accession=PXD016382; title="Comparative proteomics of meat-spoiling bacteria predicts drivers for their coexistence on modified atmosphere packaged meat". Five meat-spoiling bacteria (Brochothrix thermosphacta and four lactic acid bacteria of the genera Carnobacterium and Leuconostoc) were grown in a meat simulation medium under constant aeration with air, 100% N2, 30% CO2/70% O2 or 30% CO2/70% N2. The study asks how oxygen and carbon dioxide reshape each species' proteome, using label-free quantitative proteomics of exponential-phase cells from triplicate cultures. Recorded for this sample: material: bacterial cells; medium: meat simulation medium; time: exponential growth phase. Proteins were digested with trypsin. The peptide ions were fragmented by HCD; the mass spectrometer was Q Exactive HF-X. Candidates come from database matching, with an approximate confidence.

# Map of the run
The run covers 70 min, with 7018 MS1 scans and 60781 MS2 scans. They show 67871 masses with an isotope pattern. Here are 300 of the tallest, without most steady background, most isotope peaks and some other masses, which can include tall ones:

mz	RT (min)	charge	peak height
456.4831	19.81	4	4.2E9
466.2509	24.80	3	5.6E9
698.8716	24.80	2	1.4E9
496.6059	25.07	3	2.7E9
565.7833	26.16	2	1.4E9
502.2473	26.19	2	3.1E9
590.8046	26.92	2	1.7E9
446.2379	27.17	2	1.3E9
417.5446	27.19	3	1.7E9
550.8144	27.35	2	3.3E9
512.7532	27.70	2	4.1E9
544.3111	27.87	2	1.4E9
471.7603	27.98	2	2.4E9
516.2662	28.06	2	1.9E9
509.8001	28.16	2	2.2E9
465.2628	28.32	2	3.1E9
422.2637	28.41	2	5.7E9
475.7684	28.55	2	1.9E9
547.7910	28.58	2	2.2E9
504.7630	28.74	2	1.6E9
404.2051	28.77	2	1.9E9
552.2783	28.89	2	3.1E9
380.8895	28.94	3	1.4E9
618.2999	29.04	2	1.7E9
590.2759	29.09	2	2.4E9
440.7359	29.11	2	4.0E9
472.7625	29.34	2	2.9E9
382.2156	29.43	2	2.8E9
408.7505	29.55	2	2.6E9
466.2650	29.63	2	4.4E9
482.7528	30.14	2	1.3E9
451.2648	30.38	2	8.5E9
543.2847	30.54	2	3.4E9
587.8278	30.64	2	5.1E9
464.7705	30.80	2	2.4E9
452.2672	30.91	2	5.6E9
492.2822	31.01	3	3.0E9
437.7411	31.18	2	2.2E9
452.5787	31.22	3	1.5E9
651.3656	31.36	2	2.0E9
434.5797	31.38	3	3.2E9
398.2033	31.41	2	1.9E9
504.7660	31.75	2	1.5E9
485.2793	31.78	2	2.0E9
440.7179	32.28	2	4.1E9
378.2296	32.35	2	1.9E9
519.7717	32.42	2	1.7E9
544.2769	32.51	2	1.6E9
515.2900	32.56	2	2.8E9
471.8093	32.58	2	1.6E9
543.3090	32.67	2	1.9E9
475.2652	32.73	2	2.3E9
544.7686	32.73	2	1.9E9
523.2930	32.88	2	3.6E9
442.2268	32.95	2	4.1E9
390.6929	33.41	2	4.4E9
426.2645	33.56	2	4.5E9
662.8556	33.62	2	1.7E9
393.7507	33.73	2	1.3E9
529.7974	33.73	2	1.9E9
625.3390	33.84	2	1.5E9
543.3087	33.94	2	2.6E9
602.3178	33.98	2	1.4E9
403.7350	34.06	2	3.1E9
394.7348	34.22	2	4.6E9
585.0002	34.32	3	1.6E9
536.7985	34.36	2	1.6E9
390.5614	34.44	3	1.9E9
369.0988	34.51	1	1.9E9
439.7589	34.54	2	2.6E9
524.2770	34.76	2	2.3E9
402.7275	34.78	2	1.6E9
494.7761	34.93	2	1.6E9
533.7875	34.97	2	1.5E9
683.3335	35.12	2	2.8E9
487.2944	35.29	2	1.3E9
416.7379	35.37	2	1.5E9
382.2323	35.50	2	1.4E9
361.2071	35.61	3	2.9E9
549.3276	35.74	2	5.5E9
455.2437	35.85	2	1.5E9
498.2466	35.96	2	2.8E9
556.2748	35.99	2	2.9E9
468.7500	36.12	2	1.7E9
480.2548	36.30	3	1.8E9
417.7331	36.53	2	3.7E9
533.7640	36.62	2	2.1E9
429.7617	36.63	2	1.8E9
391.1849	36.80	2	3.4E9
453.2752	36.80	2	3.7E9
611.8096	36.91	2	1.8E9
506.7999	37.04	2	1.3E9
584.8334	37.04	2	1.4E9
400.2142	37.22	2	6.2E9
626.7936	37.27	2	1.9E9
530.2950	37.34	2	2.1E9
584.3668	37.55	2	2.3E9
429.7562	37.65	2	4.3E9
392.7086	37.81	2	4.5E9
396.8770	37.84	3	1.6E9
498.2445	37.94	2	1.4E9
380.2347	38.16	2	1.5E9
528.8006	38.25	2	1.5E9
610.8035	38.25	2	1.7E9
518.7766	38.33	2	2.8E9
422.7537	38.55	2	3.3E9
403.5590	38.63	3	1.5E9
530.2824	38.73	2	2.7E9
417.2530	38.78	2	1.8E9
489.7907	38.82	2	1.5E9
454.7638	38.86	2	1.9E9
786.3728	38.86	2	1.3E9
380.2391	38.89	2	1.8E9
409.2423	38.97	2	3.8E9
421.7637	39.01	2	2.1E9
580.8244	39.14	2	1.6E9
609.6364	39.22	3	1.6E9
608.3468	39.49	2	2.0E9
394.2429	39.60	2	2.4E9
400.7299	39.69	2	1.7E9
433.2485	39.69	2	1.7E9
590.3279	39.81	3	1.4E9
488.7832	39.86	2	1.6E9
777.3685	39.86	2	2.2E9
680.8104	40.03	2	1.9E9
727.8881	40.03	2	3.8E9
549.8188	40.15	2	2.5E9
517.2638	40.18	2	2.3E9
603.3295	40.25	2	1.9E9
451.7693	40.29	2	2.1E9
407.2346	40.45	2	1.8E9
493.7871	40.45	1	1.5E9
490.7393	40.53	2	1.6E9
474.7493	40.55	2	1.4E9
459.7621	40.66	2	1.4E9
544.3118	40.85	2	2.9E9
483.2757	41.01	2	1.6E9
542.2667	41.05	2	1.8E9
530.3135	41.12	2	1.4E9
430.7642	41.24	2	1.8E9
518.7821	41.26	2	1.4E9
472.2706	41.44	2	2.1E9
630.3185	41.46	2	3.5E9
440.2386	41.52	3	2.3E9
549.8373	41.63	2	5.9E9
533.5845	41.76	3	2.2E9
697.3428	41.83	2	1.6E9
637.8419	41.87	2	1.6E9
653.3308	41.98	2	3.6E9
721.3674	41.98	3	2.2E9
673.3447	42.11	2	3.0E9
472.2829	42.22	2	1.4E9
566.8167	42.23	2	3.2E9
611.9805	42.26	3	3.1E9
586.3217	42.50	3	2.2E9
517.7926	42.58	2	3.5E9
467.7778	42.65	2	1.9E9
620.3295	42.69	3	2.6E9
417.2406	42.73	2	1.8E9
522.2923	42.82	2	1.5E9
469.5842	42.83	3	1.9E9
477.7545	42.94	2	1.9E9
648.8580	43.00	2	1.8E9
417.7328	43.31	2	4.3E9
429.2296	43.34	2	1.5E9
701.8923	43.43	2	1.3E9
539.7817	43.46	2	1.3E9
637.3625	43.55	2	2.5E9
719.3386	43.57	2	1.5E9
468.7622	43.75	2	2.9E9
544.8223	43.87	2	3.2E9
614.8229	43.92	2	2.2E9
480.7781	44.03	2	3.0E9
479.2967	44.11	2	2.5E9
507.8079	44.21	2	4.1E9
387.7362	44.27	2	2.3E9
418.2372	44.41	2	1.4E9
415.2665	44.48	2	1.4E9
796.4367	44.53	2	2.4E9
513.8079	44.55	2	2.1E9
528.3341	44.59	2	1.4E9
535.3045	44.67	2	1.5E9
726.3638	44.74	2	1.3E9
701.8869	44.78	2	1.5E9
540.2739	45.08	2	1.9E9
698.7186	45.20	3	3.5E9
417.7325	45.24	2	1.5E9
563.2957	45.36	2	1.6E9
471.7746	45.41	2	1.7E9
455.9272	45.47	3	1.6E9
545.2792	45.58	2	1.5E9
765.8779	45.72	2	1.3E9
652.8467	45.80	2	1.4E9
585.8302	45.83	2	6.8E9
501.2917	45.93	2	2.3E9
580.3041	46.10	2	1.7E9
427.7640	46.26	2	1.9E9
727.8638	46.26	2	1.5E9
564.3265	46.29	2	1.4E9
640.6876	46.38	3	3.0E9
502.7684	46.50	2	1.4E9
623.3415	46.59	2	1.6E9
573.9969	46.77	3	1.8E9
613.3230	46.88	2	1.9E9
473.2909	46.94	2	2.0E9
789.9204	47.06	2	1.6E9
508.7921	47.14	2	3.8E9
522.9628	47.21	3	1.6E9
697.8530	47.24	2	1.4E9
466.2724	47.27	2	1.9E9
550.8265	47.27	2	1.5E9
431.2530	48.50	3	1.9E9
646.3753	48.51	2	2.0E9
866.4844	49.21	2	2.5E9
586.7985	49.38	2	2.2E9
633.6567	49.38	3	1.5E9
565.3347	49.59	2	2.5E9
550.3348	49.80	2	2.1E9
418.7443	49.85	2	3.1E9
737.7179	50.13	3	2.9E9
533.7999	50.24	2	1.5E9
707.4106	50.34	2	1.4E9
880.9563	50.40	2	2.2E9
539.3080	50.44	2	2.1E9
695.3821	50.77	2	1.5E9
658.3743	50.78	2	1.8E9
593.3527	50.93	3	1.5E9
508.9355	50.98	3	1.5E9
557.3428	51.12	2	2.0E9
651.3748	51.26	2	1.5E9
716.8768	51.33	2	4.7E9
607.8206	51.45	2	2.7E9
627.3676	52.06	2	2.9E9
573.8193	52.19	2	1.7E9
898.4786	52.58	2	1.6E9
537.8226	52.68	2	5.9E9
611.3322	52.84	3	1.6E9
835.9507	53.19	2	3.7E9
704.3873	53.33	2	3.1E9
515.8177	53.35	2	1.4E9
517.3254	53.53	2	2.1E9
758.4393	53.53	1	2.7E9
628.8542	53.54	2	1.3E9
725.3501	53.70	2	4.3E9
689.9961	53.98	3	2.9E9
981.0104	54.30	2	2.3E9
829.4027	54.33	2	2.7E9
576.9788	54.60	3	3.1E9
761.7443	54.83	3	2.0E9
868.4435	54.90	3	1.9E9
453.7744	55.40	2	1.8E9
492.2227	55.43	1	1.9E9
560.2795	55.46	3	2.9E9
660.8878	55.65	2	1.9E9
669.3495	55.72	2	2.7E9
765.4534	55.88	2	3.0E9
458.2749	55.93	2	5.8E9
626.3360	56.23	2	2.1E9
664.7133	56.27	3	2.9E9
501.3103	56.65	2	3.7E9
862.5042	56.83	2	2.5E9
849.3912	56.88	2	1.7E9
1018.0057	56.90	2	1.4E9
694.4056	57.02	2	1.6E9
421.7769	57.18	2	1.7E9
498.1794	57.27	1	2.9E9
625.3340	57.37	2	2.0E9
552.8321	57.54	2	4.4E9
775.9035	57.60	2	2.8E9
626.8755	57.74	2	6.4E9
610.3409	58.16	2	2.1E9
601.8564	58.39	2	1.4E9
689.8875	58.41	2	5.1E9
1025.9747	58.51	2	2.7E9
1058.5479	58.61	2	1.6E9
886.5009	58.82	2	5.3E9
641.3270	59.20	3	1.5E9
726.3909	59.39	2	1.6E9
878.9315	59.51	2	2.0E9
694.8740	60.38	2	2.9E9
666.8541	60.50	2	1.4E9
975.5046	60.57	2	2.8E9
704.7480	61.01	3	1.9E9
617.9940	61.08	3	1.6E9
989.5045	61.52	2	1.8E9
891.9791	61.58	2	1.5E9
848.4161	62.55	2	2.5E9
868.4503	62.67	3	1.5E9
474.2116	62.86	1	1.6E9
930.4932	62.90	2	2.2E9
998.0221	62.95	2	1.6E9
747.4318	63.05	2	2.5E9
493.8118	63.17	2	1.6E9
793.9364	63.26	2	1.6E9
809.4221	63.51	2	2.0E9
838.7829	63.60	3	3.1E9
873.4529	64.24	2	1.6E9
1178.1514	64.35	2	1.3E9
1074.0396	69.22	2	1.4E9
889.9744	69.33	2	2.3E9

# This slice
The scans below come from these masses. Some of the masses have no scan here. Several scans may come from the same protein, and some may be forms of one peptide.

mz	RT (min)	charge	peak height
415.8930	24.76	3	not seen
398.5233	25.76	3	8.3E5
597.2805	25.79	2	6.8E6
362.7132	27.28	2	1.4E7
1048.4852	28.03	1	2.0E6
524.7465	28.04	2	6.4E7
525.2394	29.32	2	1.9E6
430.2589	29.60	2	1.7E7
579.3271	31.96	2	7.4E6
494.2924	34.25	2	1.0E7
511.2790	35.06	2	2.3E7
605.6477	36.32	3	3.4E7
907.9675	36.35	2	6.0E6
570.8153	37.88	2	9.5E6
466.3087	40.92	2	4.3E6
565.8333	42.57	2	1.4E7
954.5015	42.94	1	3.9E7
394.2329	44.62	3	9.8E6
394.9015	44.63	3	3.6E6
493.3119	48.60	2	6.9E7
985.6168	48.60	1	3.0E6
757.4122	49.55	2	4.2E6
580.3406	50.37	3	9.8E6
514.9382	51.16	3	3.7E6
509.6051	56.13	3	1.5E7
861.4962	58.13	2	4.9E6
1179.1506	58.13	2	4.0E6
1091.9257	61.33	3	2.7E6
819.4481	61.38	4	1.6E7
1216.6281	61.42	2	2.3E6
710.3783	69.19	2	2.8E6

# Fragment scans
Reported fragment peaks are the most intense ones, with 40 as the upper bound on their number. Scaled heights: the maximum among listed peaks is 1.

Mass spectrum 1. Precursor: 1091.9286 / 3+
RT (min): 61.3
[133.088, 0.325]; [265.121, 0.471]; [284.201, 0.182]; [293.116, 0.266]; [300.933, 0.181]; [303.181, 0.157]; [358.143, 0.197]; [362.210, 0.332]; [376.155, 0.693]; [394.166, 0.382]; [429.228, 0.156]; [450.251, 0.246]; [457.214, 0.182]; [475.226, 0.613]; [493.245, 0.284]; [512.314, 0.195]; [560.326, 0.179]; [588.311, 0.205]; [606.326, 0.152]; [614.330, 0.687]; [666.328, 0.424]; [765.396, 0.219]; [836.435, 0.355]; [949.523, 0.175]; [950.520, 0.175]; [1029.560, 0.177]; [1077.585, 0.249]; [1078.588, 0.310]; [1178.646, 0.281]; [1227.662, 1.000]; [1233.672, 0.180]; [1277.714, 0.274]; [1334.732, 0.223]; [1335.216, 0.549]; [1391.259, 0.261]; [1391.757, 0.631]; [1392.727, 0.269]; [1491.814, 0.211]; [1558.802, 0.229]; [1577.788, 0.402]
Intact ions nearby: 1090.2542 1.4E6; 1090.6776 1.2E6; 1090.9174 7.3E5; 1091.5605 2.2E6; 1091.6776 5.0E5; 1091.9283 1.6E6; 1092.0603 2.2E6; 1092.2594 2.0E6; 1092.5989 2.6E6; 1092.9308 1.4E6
Top hit: EYTVLDVVNALHPTPALGGVPQEEALHYIK
How sure: 60%
Matched peaks: 560.326 y4+, 614.330 y10++, 1227.662 y23++, 1334.732 y25++, 1391.259 y26++, 293.116 b2+, 394.166 b3+, 493.245 b4+, 606.326 b5+, 376.155 b3-H2O+, 475.226 b4-H2O+, 588.311 b5-H2O+, 265.121 a2+, 1391.757 y26++ isotope
Further peaks fit a co-eluting peptide: LFTMINDDGVQLAVTDFGAR/2 at m/z 1092.06, with 303.181 y3+, 362.210 b3+, 450.251 y4+, 666.328 y6+, 765.396 y7+, 836.435 y8+, 949.523 y9+, 1077.585 y10+, 1233.672 y12+

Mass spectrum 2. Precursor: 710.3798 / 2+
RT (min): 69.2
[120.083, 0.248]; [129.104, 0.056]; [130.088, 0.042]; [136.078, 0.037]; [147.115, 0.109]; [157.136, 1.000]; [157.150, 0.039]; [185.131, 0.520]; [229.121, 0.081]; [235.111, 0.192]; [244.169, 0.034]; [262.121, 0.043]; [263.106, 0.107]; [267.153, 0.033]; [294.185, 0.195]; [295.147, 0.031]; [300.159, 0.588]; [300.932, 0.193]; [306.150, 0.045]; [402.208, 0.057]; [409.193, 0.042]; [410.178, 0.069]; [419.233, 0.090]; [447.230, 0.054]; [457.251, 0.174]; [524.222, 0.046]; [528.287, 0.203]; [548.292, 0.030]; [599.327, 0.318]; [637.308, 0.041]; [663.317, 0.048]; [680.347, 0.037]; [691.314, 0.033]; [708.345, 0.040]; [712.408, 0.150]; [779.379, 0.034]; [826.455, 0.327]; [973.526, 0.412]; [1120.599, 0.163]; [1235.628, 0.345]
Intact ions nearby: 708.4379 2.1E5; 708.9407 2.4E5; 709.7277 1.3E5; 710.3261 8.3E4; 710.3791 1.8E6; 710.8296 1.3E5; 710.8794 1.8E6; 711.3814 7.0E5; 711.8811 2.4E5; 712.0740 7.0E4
Top hit: ALDFFNIAAYFK
How sure: 99%
Matched peaks: 147.115 y1+, 294.185 y2+, 457.251 y3+, 528.287 y4+, 599.327 y5+, 712.408 y6+, 826.455 y7+, 973.526 y8+, 1120.599 y9+, 1235.628 y10+, 185.131 b2+, 300.159 b3+, 447.230 b4+, 708.345 b6+, 129.104 y1-H2O+, 130.088 y1-NH3+, 691.314 b6-NH3+, 157.136 a2+, 419.233 a4+, 680.347 a6+, 229.121 internal LD, 235.111 internal AY, 262.121 internal FN, 263.106 internal DF, 267.153 internal FF-CO, 295.147 internal FF, 306.150 internal AAY, 409.193 internal FFN, 410.178 internal DFF, 524.222 internal DFFN, 120.083 imm. F, 136.078 imm. Y

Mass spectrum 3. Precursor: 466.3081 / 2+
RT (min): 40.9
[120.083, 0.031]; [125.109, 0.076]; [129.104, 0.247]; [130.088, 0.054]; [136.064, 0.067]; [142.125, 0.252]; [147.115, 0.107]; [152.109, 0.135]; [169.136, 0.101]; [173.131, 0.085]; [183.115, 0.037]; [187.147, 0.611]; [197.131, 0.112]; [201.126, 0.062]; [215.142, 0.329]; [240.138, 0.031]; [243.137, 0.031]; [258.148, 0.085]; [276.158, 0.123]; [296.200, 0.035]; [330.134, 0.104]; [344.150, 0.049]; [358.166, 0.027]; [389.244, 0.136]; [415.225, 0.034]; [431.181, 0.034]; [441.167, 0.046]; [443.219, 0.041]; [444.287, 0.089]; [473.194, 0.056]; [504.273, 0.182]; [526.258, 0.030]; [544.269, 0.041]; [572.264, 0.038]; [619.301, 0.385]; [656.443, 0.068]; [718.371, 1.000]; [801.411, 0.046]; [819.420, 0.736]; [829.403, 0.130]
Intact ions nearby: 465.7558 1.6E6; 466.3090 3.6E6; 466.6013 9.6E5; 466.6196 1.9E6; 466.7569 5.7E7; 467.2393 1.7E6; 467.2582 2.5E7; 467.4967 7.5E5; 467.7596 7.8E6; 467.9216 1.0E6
Top hit: FKVIPISK
How sure: 90%
Matched peaks: 147.115 y1+, 444.287 y4+, 656.443 y6+, 130.088 y1-NH3+, 120.083 imm. F

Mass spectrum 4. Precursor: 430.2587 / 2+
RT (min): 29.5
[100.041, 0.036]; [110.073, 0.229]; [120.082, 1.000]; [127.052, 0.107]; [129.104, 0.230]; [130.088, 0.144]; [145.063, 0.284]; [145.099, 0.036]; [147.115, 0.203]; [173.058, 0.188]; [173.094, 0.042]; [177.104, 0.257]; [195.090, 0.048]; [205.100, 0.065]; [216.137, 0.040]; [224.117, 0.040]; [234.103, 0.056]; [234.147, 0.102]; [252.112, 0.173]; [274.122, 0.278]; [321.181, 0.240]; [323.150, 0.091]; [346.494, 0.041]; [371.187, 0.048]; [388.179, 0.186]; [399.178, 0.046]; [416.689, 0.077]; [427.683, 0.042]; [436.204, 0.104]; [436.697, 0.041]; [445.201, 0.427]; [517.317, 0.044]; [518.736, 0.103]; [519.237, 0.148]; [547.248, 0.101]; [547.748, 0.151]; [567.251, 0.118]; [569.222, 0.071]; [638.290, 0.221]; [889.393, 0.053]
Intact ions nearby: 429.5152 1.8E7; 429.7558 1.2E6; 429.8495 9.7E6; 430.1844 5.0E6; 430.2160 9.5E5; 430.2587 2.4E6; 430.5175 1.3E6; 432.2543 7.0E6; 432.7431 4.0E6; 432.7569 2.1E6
Top hit: TAAVAGTIR
How sure: 90%
Matched peaks: 517.317 y5+, 173.094 b2+, 145.099 a2+, 216.137 a3+

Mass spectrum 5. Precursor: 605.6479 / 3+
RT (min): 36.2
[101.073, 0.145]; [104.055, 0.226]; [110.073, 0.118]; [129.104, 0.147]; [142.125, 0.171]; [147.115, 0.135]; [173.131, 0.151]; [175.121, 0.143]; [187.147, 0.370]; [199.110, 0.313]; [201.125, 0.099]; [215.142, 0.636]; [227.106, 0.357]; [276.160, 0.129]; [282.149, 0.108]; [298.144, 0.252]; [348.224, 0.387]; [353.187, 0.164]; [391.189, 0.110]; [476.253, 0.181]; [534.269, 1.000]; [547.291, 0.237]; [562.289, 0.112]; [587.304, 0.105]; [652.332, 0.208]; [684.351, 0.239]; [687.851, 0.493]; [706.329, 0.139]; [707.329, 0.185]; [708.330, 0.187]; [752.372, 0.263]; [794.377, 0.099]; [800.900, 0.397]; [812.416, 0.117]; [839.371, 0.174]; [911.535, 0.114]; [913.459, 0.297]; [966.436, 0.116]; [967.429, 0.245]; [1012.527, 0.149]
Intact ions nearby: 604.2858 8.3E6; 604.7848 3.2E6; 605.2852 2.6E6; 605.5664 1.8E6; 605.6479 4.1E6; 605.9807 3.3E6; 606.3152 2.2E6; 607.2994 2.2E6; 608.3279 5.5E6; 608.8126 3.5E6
Top hit: LTPEAYQVTQHAATER
How sure: 99%
Matched peaks: 175.121 y1+, 476.253 y4+, 547.291 y5+, 684.351 y6+, 812.416 y7+, 913.459 y8+, 1012.527 y9+, 652.332 y11++, 687.851 y12++, 752.372 y13++, 800.900 y14++, 534.269 y14+++, 215.142 b2+, 562.289 y10-NH3++, 187.147 a2+, 173.131 internal VT-CO, 199.110 internal TP, 201.125 internal VT, 227.106 internal PE, 298.144 internal PEA, 101.073 imm. Q, 110.073 imm. H

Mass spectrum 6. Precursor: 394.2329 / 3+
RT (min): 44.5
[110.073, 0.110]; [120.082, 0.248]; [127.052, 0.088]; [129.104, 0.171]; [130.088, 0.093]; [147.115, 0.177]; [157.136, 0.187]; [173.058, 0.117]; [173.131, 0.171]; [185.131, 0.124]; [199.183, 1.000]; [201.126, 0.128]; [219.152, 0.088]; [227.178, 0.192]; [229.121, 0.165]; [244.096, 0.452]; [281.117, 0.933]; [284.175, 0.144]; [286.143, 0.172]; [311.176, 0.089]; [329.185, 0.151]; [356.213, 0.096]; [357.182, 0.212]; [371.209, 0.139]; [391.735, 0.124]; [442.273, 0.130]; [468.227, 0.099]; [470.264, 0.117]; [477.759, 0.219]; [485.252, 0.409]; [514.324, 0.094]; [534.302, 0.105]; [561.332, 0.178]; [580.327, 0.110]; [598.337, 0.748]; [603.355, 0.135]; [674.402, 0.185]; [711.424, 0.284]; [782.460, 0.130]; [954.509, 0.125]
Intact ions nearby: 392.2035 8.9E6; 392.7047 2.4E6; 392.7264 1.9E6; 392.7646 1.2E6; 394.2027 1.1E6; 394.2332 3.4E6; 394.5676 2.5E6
Top hit: LLGDALLNSHK
How sure: 99%
Matched peaks: 147.115 y1+, 284.175 y2+, 371.209 y3+, 485.252 y4+, 598.337 y5+, 711.424 y6+, 356.213 y6++, 782.460 y7+, 391.735 y7++, 954.509 y9+, 477.759 y9++, 534.302 y10++, 227.178 b2+, 470.264 b5+, 129.104 y1-H2O+, 130.088 y1-NH3+, 468.227 y4-NH3+, 580.327 y5-H2O+, 199.183 a2+, 442.273 a5+, 157.136 internal AL-CO, 173.058 internal GD, 185.131 internal AL, 244.096 internal GDA, 286.143 internal LGD, 357.182 internal LGDA, 110.073 imm. H

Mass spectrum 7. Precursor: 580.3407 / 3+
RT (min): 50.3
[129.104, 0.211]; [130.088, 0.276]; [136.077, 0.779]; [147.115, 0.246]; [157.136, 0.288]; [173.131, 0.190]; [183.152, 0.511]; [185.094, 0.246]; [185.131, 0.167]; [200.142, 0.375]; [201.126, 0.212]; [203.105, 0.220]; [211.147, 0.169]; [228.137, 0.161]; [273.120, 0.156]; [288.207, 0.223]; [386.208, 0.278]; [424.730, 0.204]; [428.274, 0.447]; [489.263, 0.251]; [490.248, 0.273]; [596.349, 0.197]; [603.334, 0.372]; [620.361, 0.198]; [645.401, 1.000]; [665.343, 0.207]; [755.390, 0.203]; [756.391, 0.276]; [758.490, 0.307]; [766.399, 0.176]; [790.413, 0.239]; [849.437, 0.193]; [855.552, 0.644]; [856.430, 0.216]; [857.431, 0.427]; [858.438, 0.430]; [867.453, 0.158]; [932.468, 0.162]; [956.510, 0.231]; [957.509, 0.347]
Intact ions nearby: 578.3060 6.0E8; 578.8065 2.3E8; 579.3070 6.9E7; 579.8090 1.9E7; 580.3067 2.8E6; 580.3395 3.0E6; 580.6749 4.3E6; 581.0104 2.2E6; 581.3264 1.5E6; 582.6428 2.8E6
Top hit: QLQHLYTPISANLIK
How sure: 90%
Matched peaks: 147.115 y1+, 645.401 y6+, 758.490 y7+, 428.274 y8++, 620.361 b5+, 129.104 y1-H2O+, 130.088 y1-NH3+, 489.263 b4-H2O+, 490.248 b4-NH3+, 603.334 b5-NH3+, 766.399 b6-NH3+, 867.453 b7-NH3+, 273.120 internal SAN, 386.208 internal ISAN, 596.349 internal PISANL, 136.077 imm. Y

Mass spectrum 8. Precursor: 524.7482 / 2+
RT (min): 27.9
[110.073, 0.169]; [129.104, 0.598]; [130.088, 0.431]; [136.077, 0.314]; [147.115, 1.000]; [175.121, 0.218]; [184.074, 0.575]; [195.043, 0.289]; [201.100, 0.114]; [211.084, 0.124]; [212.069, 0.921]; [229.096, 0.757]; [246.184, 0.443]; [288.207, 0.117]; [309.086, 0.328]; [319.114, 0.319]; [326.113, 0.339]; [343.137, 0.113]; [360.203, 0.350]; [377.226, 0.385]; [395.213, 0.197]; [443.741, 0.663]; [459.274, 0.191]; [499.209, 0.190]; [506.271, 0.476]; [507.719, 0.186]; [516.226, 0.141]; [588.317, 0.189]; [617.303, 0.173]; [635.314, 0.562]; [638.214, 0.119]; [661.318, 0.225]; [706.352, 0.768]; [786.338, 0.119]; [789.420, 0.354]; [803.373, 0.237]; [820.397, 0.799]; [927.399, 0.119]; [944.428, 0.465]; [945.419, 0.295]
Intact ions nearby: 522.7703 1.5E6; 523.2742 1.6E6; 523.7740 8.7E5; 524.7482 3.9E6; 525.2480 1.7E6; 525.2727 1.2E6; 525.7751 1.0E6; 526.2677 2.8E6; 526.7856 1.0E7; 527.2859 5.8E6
Top hit: NNNAEEMVK
How sure: 99%
Matched peaks: 147.115 y1+, 246.184 y2+, 377.226 y3+, 506.271 y4+, 635.314 y5+, 706.352 y6+, 820.397 y7+, 229.096 b2+, 343.137 b3+, 129.104 y1-H2O+, 130.088 y1-NH3+, 360.203 y3-NH3+, 617.303 y5-H2O+, 803.373 y7-NH3+, 211.084 b2-H2O+, 212.069 b2-NH3+, 326.113 b3-NH3+, 201.100 a2+

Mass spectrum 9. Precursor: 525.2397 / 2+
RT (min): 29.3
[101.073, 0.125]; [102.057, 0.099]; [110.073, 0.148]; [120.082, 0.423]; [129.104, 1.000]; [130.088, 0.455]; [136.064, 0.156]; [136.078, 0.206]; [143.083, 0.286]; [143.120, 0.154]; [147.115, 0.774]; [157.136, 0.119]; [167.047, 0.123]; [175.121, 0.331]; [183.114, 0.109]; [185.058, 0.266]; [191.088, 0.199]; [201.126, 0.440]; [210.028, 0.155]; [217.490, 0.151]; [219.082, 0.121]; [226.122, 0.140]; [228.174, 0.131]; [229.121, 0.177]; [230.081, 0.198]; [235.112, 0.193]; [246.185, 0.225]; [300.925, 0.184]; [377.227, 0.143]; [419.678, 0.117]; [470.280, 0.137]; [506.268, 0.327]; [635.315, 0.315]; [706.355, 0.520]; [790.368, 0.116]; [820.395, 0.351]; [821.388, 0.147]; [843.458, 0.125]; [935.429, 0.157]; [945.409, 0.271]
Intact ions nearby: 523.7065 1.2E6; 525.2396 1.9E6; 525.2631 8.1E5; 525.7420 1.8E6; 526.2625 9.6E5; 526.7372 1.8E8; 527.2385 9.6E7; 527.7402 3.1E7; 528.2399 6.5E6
Relative to scan 8, the neutral mass is about 0.98 Da heavier. Recurring here: scan 8's y1+, y2+, y3+, y4+, y5+, y6+ and y7+. Shifted by that mass: scan 8's b2+ to 230.081.
Top hit: NN(deam)NAEEMVK
How sure: 85%
Runners-up: N(deam)NNAEEMVK (confidence 10%)
Positional isomers that this scan does not fully resolve.
Matched peaks, assuming the first: 147.115 y1+, 246.185 y2+, 377.227 y3+, 506.268 y4+, 635.315 y5+, 706.355 y6+, 820.395 y7+, 935.429 y8+, 230.081 b2+, 129.104 y1-H2O+, 130.088 y1-NH3+, 228.174 y2-H2O+, 102.057 imm. E

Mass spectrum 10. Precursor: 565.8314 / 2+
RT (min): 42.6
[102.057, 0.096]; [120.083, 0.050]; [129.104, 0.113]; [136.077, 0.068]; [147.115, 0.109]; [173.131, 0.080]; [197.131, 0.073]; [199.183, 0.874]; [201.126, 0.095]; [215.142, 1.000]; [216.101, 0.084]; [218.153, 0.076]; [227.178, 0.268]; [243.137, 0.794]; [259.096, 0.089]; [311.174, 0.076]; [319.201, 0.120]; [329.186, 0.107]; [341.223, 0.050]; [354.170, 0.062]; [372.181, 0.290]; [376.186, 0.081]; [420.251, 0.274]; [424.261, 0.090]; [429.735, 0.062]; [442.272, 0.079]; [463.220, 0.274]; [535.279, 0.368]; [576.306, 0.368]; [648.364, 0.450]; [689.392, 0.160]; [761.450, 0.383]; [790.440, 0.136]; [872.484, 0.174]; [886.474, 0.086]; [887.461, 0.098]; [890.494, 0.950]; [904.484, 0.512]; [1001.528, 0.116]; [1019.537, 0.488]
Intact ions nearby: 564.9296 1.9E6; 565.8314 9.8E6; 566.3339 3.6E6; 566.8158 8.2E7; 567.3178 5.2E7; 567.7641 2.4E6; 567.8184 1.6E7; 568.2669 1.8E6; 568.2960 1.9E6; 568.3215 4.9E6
Top hit: LINTIISNDK
How sure: 99%
Matched peaks: 147.115 y1+, 376.186 y3+, 463.220 y4+, 576.306 y5+, 689.392 y6+, 790.440 y7+, 904.484 y8+, 227.178 b2+, 341.223 b3+, 442.272 b4+, 129.104 y1-H2O+, 886.474 y8-H2O+, 887.461 y8-NH3+, 424.261 b4-H2O+, 199.183 a2+, 311.174 internal INT-H2O, 329.186 internal INT
Further peaks fit a co-eluting peptide: IEELLDTTAK/2 at m/z 566.82, with 218.153 y2+, 243.137 b2+, 319.201 y3+, 372.181 b3+, 420.251 y4+, 535.279 y5+, 648.364 y6+, 761.450 y7+, 890.494 y8+, 1019.537 y9+

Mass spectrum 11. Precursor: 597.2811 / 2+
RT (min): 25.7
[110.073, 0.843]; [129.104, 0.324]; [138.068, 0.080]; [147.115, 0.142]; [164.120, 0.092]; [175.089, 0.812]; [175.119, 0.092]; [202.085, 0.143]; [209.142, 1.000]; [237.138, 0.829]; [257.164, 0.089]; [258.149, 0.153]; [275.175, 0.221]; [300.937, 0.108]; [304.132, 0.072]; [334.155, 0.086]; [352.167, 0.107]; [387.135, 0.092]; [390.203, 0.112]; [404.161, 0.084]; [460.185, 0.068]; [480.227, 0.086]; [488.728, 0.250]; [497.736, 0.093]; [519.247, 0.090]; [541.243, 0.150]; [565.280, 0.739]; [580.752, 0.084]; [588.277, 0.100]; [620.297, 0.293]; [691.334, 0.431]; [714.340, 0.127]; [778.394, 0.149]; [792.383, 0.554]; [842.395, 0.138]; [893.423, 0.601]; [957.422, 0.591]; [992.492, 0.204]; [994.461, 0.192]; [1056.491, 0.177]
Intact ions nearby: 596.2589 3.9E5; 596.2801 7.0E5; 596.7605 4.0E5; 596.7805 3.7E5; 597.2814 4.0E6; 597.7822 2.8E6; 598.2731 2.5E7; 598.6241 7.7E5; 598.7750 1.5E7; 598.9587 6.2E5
Top hit: HVDQSFGM(ox)TR
How sure: 99%
Matched peaks: 175.119 y1+, 842.395 y7+, 957.422 y8+, 1056.491 y9+, 237.138 b2+, 352.167 b3+, 480.227 b4+, 778.394 y7-CH4SO+, 893.423 y8-CH4SO+, 992.492 y9-CH4SO+, 334.155 b3-H2O+, 209.142 a2+, 565.280 prec-CH4SO++, 588.277 prec-H2O++, 110.073 imm. H

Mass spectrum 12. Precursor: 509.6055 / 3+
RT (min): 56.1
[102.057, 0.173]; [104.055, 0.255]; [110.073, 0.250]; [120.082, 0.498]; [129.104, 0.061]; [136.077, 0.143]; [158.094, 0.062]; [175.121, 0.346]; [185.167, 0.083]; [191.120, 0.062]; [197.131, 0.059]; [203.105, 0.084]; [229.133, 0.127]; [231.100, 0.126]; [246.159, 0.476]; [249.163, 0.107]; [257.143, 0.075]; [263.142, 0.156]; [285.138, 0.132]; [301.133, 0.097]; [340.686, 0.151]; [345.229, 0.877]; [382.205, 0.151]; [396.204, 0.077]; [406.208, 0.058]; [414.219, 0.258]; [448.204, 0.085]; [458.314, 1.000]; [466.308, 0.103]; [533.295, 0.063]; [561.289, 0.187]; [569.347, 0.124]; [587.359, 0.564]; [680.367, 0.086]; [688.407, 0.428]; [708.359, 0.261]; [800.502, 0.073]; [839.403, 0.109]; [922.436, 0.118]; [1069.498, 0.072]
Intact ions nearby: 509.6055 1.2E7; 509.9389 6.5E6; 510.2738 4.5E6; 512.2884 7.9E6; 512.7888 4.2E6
Top hit: LYHFFMTELVAR
How sure: 99%
Matched peaks: 175.121 y1+, 246.159 y2+, 345.229 y3+, 458.314 y4+, 587.359 y5+, 688.407 y6+, 414.219 b3+, 561.289 b4+, 708.359 b5+, 839.403 b6+, 1069.498 b8+, 158.094 y1-NH3+, 229.133 y2-NH3+, 569.347 y5-H2O+, 396.204 b3-H2O+, 922.436 b7-H2O+, 249.163 a2+, 533.295 a4+, 680.367 a5+, 203.105 internal TE-CO, 231.100 internal TE, 257.143 internal HF-CO, 285.138 internal HF, 301.133 internal YH, 448.204 internal YHF, 102.057 imm. E, 104.055 imm. M, 110.073 imm. H, 120.082 imm. F, 136.077 imm. Y

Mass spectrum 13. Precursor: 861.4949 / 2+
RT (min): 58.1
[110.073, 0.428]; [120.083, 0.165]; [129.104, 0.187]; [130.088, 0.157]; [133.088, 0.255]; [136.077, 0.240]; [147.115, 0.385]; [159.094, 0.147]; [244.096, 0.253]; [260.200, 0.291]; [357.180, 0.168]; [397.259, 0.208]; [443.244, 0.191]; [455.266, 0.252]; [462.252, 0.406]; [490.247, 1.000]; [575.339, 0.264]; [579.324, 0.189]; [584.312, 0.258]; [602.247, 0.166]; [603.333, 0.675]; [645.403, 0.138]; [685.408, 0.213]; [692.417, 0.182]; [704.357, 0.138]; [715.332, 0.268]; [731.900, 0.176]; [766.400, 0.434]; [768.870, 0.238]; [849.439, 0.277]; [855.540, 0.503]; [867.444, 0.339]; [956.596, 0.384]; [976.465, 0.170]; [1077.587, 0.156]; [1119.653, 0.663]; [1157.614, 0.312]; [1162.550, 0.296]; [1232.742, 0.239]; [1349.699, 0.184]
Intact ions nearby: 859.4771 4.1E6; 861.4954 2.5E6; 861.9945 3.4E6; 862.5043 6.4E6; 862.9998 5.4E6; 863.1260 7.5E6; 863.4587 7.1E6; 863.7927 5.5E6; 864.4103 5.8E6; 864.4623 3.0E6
Compared with scan 7, this peptide measures about 17.03 Da lighter. The peaks in common include scan 7's y1+ and y6+. Moved by the same mass: scan 7's b5+ to 603.333.
Top hit: (pyro)-QLQHLYTPISANLIK
How sure: 99%
Matched peaks: 147.115 y1+, 260.200 y2+, 645.403 y6+, 855.540 y8+, 956.596 y9+, 1119.653 y10+, 1232.742 y11+, 685.408 y12++, 490.247 b4+, 603.333 b5+, 766.400 b6+, 867.444 b7+, 1077.587 b9+, 1349.699 b12+, 731.900 b13++, 129.104 y1-H2O+, 130.088 y1-NH3+, 849.439 b7-H2O+, 462.252 a4+, 575.339 a5+, 110.073 imm. H, 136.077 imm. Y

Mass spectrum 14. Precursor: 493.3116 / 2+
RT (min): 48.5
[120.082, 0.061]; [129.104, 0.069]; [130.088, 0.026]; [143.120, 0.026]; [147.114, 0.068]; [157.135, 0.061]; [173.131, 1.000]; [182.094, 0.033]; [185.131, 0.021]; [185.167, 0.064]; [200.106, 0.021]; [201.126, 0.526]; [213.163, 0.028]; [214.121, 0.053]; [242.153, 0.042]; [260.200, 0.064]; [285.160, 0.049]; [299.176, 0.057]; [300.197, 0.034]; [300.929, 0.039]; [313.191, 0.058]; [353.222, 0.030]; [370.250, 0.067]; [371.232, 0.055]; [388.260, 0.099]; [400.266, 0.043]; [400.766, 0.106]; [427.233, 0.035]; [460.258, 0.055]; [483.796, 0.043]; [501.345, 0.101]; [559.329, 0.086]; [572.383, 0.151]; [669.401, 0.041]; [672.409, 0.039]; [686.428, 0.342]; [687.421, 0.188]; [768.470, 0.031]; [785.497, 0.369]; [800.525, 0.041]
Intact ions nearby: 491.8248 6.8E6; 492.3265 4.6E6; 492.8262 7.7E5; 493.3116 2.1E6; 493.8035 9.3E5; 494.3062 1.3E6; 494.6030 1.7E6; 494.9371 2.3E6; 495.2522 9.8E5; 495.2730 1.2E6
Top hit: SLVNAIQLK
How sure: 99%
Matched peaks: 147.114 y1+, 260.200 y2+, 388.260 y3+, 501.345 y4+, 572.383 y5+, 686.428 y6+, 785.497 y7+, 201.126 b2+, 300.197 b3+, 129.104 y1-H2O+, 130.088 y1-NH3+, 370.250 y3-H2O+, 371.232 y3-NH3+, 669.401 y6-NH3+, 768.470 y7-NH3+, 173.131 a2+, 157.135 internal AI-CO, 185.131 internal AI, 185.167 internal LV-CO, 213.163 internal LV, 214.121 internal VN, 242.153 internal IQ, 285.160 internal VNA, 299.176 internal NAI, 313.191 internal AIQ, 427.233 internal NAIQ

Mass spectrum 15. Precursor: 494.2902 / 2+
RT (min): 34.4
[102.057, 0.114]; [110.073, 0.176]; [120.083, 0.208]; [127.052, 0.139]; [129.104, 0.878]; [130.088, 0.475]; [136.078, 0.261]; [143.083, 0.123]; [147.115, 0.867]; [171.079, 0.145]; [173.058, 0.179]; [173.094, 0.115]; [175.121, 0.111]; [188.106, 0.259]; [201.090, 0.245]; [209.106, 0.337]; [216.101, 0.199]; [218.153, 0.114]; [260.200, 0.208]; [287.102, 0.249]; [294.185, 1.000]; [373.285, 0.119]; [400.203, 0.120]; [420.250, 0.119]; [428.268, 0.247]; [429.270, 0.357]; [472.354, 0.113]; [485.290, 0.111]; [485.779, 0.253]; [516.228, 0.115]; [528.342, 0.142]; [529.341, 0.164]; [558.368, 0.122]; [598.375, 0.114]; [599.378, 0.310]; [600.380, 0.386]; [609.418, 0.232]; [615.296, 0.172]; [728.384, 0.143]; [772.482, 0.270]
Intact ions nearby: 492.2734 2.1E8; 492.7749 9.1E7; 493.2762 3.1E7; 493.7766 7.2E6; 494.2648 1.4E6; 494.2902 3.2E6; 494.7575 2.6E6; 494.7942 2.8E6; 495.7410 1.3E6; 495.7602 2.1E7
Top hit: NTYHVILK
How sure: 99%
Matched peaks: 147.115 y1+, 260.200 y2+, 373.285 y3+, 472.354 y4+, 609.418 y5+, 772.482 y6+, 216.101 b2+, 516.228 b4+, 615.296 b5+, 728.384 b6+, 129.104 y1-H2O+, 130.088 y1-NH3+, 428.268 y7-H2O++, 188.106 a2+, 485.290 prec-H2O++, 485.779 prec-NH3++, 400.203 internal YHV, 110.073 imm. H, 136.078 imm. Y

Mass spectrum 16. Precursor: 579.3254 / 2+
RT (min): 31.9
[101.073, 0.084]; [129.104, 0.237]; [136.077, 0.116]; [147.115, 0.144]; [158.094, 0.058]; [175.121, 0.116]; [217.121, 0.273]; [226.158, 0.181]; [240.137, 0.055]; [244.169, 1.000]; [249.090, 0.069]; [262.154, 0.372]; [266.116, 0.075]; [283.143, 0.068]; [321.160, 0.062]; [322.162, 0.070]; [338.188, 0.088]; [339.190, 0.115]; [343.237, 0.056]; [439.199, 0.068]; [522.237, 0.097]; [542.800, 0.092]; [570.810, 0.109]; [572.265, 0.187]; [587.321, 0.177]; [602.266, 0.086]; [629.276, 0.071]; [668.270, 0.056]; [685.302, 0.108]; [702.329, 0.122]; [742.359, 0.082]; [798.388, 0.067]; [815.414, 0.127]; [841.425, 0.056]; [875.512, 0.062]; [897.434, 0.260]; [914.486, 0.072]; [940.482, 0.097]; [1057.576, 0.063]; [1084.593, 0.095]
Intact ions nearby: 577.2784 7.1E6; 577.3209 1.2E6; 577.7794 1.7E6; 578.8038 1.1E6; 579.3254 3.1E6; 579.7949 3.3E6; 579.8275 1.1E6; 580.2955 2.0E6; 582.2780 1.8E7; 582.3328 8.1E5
Top hit: no peptide assigned

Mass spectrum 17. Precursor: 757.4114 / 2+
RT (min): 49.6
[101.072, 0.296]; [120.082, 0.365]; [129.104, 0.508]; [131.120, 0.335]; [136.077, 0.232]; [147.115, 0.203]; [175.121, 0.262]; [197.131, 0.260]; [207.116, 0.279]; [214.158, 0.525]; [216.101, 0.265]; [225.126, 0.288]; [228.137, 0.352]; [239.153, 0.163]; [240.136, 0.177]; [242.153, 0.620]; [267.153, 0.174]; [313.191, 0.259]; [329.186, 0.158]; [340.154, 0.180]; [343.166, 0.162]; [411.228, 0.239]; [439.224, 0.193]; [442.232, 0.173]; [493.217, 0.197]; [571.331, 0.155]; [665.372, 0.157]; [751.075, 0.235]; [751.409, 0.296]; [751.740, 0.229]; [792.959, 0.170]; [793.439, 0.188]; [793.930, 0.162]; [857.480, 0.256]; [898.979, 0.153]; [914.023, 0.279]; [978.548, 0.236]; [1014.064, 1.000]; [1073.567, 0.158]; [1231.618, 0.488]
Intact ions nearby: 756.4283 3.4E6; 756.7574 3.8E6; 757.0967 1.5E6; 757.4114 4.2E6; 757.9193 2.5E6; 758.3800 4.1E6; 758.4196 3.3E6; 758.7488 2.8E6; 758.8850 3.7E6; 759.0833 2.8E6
Top hit: unidentified

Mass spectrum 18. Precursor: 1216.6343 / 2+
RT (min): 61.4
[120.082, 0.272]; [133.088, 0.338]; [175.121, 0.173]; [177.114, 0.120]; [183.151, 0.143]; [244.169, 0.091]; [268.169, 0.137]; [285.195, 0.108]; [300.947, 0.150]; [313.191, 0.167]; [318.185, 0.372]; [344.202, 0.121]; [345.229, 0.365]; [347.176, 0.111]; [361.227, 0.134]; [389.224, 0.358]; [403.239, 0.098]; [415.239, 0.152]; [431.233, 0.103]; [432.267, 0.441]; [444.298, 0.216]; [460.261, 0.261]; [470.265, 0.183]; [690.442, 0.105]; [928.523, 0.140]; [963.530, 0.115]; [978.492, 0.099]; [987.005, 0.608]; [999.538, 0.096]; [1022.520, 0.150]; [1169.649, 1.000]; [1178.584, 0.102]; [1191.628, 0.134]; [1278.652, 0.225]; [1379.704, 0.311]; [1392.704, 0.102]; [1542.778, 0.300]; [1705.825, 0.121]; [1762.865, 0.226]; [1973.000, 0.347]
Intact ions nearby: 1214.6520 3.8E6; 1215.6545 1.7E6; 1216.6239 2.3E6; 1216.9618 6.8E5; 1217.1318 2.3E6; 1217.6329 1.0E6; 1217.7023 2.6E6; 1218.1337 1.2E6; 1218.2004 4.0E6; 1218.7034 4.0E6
Top hit: GLFAAPIGYYTSNNSGEFVVGIR
How sure: 99%
Matched peaks: 175.121 y1+, 345.229 y3+, 444.298 y4+, 690.442 y6+, 963.530 y9+, 1191.628 y11+, 1278.652 y12+, 1379.704 y13+, 1542.778 y14+, 1762.865 y16+, 1973.000 y18+, 987.005 y18++, 1022.520 y19++, 318.185 b3+, 389.224 b4+, 460.261 b5+, 978.492 y18-NH3++, 361.227 a4+, 432.267 a5+, 268.169 internal PIG, 403.239 internal LFAA, 431.233 internal PIGY, 120.082 imm. F

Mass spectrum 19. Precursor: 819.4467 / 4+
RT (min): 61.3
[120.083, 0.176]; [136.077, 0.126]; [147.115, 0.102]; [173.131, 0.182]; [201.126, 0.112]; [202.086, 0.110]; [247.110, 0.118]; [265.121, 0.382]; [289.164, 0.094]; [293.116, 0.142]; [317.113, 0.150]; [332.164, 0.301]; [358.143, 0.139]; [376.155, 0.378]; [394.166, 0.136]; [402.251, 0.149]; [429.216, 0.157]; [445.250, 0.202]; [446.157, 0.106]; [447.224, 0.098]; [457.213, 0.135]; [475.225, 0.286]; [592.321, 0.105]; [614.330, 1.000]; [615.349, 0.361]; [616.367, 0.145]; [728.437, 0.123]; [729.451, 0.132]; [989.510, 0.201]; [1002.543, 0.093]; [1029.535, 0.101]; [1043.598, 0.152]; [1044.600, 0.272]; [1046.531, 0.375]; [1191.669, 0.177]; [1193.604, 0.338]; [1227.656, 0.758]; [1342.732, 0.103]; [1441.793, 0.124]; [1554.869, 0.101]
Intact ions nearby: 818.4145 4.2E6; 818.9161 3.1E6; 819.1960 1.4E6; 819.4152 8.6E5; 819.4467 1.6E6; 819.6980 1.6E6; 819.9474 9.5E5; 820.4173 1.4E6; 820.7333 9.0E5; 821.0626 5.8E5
Top hit: EYTVLDVVNALHPTPALGGVPQEEALHYIK picked at isotope +1
How sure: 55%
Matched peaks: 147.115 y1+, 1002.543 y8+, 1227.656 y10+, 614.330 y10++, 293.116 b2+, 394.166 b3+, 376.155 b3-H2O+, 475.225 b4-H2O+, 265.121 a2+, 173.131 internal TV-CO, 201.126 internal TV, 136.077 imm. Y

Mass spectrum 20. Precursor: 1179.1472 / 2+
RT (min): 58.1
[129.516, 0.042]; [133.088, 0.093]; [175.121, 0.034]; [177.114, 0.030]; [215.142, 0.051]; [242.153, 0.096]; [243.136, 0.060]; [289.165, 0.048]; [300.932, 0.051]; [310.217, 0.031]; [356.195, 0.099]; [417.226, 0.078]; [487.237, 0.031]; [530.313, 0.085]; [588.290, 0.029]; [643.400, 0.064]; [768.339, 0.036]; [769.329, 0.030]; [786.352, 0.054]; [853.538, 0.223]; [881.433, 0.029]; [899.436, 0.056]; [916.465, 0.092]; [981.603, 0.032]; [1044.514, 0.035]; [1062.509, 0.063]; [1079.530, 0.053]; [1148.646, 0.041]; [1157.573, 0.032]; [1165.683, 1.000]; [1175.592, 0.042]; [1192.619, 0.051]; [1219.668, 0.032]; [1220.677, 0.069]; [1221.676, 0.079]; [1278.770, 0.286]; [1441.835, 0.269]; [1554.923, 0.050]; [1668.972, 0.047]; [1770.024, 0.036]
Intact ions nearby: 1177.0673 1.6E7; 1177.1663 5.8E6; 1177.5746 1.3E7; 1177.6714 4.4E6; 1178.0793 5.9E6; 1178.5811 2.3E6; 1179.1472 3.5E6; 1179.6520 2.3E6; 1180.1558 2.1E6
Top hit: LQNMTTNLYLPSQPILLQNR
How sure: 99%
Matched peaks: 175.121 y1+, 289.165 y2+, 417.226 y3+, 530.313 y4+, 643.400 y5+, 853.538 y7+, 981.603 y8+, 1165.683 y10+, 1278.770 y11+, 1441.835 y12+, 1554.923 y13+, 1668.972 y14+, 1770.024 y15+, 242.153 b2+, 356.195 b3+, 487.237 b4+, 588.290 b5+, 916.465 b8+, 1079.530 b9+, 1192.619 b10+, 1148.646 y10-NH3+, 786.352 b7-NH3+, 899.436 b8-NH3+, 1062.509 b9-NH3+, 1175.592 b10-NH3+

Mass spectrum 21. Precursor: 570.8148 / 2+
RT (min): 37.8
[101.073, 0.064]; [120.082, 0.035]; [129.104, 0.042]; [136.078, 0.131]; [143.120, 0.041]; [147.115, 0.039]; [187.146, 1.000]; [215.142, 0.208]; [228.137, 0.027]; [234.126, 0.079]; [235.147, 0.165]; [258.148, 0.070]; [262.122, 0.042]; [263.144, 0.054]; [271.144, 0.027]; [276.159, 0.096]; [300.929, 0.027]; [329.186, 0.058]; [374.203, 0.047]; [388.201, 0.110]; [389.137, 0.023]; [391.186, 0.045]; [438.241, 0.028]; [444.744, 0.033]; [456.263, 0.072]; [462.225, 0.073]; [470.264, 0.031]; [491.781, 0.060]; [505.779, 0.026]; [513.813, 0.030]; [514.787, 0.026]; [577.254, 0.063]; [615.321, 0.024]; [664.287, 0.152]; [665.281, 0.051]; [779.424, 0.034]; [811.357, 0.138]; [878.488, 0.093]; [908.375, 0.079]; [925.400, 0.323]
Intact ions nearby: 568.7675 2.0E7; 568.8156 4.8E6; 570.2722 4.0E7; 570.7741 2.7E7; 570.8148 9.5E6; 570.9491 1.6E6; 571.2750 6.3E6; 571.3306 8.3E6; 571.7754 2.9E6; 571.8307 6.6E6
Top hit: YVVNNIYQK
How sure: 99%
Matched peaks: 147.115 y1+, 438.241 y3+, 779.424 y6+, 878.488 y7+, 263.144 b2+, 129.104 y1-H2O+, 258.148 y2-NH3+, 235.147 a2+, 101.073 imm. Q, 136.078 imm. Y
Further peaks fit a co-eluting peptide: TLNFSDADEK/2 at m/z 570.27, with 215.142 b2+, 276.159 y2+, 329.186 b3+, 391.186 y3+, 462.225 y4+, 577.254 y5+, 664.287 y6+, 811.357 y7+, 925.400 y8+

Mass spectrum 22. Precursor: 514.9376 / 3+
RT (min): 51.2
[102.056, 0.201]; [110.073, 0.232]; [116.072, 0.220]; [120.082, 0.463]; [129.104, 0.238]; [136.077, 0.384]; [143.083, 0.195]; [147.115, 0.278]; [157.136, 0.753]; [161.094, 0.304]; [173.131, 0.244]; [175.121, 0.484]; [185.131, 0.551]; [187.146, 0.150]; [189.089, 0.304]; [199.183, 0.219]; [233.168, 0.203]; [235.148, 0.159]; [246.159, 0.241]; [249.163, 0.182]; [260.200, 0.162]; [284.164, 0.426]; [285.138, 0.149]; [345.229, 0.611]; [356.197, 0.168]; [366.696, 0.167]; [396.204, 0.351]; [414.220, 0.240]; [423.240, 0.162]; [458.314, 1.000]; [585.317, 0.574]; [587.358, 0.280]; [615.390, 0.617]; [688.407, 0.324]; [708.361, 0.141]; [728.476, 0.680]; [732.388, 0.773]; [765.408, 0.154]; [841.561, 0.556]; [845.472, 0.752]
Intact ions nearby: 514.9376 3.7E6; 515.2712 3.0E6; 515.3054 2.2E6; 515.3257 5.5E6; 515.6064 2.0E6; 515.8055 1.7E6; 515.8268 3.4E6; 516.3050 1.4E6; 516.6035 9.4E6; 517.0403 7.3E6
Relative to scan 12, the neutral mass is about 16.00 Da heavier. Shared peaks include scan 12's b3+, b5+, y1+, y2+, y3+, y4+, y5+ and y6+.
Top hit: LYHFFM(ox)TELVAR
How sure: 99%
Matched peaks: 175.121 y1+, 246.159 y2+, 345.229 y3+, 458.314 y4+, 587.358 y5+, 688.407 y6+, 414.220 b3+, 708.361 b5+, 396.204 b3-H2O+, 249.163 a2+, 102.056 imm. E, 110.073 imm. H, 120.082 imm. F, 136.077 imm. Y

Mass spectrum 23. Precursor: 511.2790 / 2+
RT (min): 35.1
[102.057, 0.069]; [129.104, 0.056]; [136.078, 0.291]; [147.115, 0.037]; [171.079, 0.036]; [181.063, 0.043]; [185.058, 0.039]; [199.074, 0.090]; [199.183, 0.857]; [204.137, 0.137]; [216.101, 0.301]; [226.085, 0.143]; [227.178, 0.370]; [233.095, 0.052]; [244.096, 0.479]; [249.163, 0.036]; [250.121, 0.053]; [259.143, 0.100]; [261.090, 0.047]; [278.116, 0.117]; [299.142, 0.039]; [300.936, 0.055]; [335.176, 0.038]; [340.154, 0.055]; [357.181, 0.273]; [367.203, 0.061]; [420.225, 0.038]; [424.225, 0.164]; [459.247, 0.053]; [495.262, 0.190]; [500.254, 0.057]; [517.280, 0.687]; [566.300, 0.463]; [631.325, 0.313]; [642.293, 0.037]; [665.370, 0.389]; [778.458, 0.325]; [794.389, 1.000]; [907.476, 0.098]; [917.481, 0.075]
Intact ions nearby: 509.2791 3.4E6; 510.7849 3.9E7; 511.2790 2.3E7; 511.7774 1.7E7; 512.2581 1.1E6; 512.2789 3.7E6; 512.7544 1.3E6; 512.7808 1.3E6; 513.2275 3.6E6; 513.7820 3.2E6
Top hit: NELVAAGYGK
How sure: 90%
Matched peaks: 147.115 y1+, 204.137 y2+, 367.203 y3+, 424.225 y4+, 495.262 y5+, 566.300 y6+, 665.370 y7+, 778.458 y8+, 244.096 b2+, 357.181 b3+, 129.104 y1-H2O+, 226.085 b2-H2O+, 340.154 b3-NH3+, 216.101 a2+, 278.116 internal GYG, 102.057 imm. E, 136.078 imm. Y
Further peaks fit a co-eluting peptide: IIYNPTSGR/2 at m/z 510.78, with 227.178 b2+, 420.225 y4+, 517.280 y5+, 631.325 y6+, 794.389 y7+, 907.476 y8+

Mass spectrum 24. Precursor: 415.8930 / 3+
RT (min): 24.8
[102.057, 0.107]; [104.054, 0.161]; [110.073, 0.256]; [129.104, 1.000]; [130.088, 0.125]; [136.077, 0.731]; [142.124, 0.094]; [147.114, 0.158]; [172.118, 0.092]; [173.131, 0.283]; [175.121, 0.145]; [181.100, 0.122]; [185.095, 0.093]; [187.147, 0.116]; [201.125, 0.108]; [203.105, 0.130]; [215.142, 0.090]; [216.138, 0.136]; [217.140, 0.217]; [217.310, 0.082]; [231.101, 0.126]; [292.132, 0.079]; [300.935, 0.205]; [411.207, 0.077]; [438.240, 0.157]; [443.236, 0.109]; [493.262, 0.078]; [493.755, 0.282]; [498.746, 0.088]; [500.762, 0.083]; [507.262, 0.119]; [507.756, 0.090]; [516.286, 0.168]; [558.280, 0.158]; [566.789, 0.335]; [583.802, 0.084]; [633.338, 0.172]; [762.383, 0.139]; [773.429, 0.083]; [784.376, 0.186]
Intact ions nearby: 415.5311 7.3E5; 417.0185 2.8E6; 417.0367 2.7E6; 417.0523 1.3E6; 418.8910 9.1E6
Top hit: no confident match

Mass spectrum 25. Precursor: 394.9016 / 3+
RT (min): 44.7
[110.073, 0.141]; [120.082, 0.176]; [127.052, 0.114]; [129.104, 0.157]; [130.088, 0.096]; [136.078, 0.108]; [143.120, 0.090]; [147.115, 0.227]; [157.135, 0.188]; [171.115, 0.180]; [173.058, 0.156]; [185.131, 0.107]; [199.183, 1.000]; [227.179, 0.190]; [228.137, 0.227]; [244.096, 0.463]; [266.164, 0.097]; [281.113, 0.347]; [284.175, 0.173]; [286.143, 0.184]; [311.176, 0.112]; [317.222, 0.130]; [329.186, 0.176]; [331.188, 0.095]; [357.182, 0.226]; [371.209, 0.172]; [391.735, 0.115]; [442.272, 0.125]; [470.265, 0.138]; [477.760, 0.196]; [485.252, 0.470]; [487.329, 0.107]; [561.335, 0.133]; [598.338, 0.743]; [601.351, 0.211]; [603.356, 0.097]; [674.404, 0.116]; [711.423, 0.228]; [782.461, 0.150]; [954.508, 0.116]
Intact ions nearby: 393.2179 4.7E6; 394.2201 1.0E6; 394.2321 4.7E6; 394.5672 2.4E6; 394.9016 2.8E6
Top hit: LLGDALLNSHK picked at isotope +2
How sure: 99%
Matched peaks: 147.115 y1+, 284.175 y2+, 371.209 y3+, 485.252 y4+, 598.338 y5+, 711.423 y6+, 782.461 y7+, 391.735 y7++, 954.508 y9+, 477.760 y9++, 227.179 b2+, 470.265 b5+, 129.104 y1-H2O+, 130.088 y1-NH3+, 266.164 y2-H2O+, 199.183 a2+, 442.272 a5+, 143.120 internal LG-CO, 157.135 internal AL-CO, 171.115 internal LG, 173.058 internal GD, 185.131 internal AL, 228.137 internal LN, 244.096 internal GDA, 286.143 internal LGD, 357.182 internal LGDA, 110.073 imm. H

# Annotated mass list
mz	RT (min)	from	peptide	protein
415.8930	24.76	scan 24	unknown	-
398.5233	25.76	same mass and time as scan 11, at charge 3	HVDQSFGM(ox)TR	msrB
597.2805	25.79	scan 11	HVDQSFGM(ox)TR	msrB
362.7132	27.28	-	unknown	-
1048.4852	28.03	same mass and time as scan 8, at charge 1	NNNAEEMVK	Cysteine desulfurase (A0AB35G131)
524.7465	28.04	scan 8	NNNAEEMVK	Cysteine desulfurase (A0AB35G131)
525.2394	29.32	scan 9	NN(deam)NAEEMVK (site uncertain)	Cysteine desulfurase (A0AB35G131)
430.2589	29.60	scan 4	TAAVAGTIR	isochorismate synthase (A0AB35G0D2)
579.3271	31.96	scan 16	unknown	-
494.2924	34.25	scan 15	NTYHVILK	isochorismate synthase (A0AB35G0D2)
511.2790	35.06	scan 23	NELVAAGYGK	msrB
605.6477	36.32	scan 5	LTPEAYQVTQHAATER	msrB
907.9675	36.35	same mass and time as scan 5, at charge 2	LTPEAYQVTQHAATER	msrB
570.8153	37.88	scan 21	YVVNNIYQK	isochorismate synthase (A0AB35G0D2)
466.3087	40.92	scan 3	FKVIPISK	isochorismate synthase (A0AB35G0D2)
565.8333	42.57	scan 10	LINTIISNDK	isochorismate synthase (A0AB35G0D2)
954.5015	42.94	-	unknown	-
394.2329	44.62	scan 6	LLGDALLNSHK	isochorismate synthase (A0AB35G0D2)
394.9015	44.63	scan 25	LLGDALLNSHK picked at isotope +2	isochorismate synthase (A0AB35G0D2)
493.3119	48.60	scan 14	SLVNAIQLK	Cysteine desulfurase (A0AB35G131)
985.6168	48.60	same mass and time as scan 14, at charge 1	SLVNAIQLK	Cysteine desulfurase (A0AB35G131)
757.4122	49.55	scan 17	unknown	-
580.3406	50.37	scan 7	QLQHLYTPISANLIK	isochorismate synthase (A0AB35G0D2)
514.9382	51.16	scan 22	LYHFFM(ox)TELVAR	Cysteine desulfurase (A0AB35G131)
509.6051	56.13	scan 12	LYHFFMTELVAR	Cysteine desulfurase (A0AB35G131)
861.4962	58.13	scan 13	(pyro)-QLQHLYTPISANLIK	isochorismate synthase (A0AB35G0D2)
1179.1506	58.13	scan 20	LQNMTTNLYLPSQPILLQNR	isochorismate synthase (A0AB35G0D2)
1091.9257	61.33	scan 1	EYTVLDVVNALHPTPALGGVPQEEALHYIK (uncertain)	isochorismate synthase (A0AB35G0D2), if the peptide is right
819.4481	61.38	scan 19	EYTVLDVVNALHPTPALGGVPQEEALHYIK picked at isotope +1 (uncertain)	isochorismate synthase (A0AB35G0D2), if the peptide is right
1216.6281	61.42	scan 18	GLFAAPIGYYTSNNSGEFVVGIR	isochorismate synthase (A0AB35G0D2)
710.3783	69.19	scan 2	ALDFFNIAAYFK	isochorismate synthase (A0AB35G0D2)

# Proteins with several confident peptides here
- Scans 2, 3, 4, 6, 7, 10, 13, 15, 18, 20, 21 and 25: 10 peptides of isochorismate synthase (KII88_06265, A0AB35G0D2). These scans cover residues 20-31, 111-118, 137-146, 178-185, 209-217, 227-237, 244-287 and 325-347 of its 397 residues. Scans 1 and 19 may belong here too.
- Scans 5, 11 and 23: 3 peptides of Peptide methionine sulfoxide reductase MsrB (msrB, A0AB35G0F3). These scans cover residues 13-28, 80-89 and 130-139 of its 145 residues.
- Scans 8, 9, 12, 14 and 22: 3 peptides of Cysteine desulfurase (KII88_07440, A0AB35G131). These scans cover residues 50-58 and 86-106 of its 112 residues.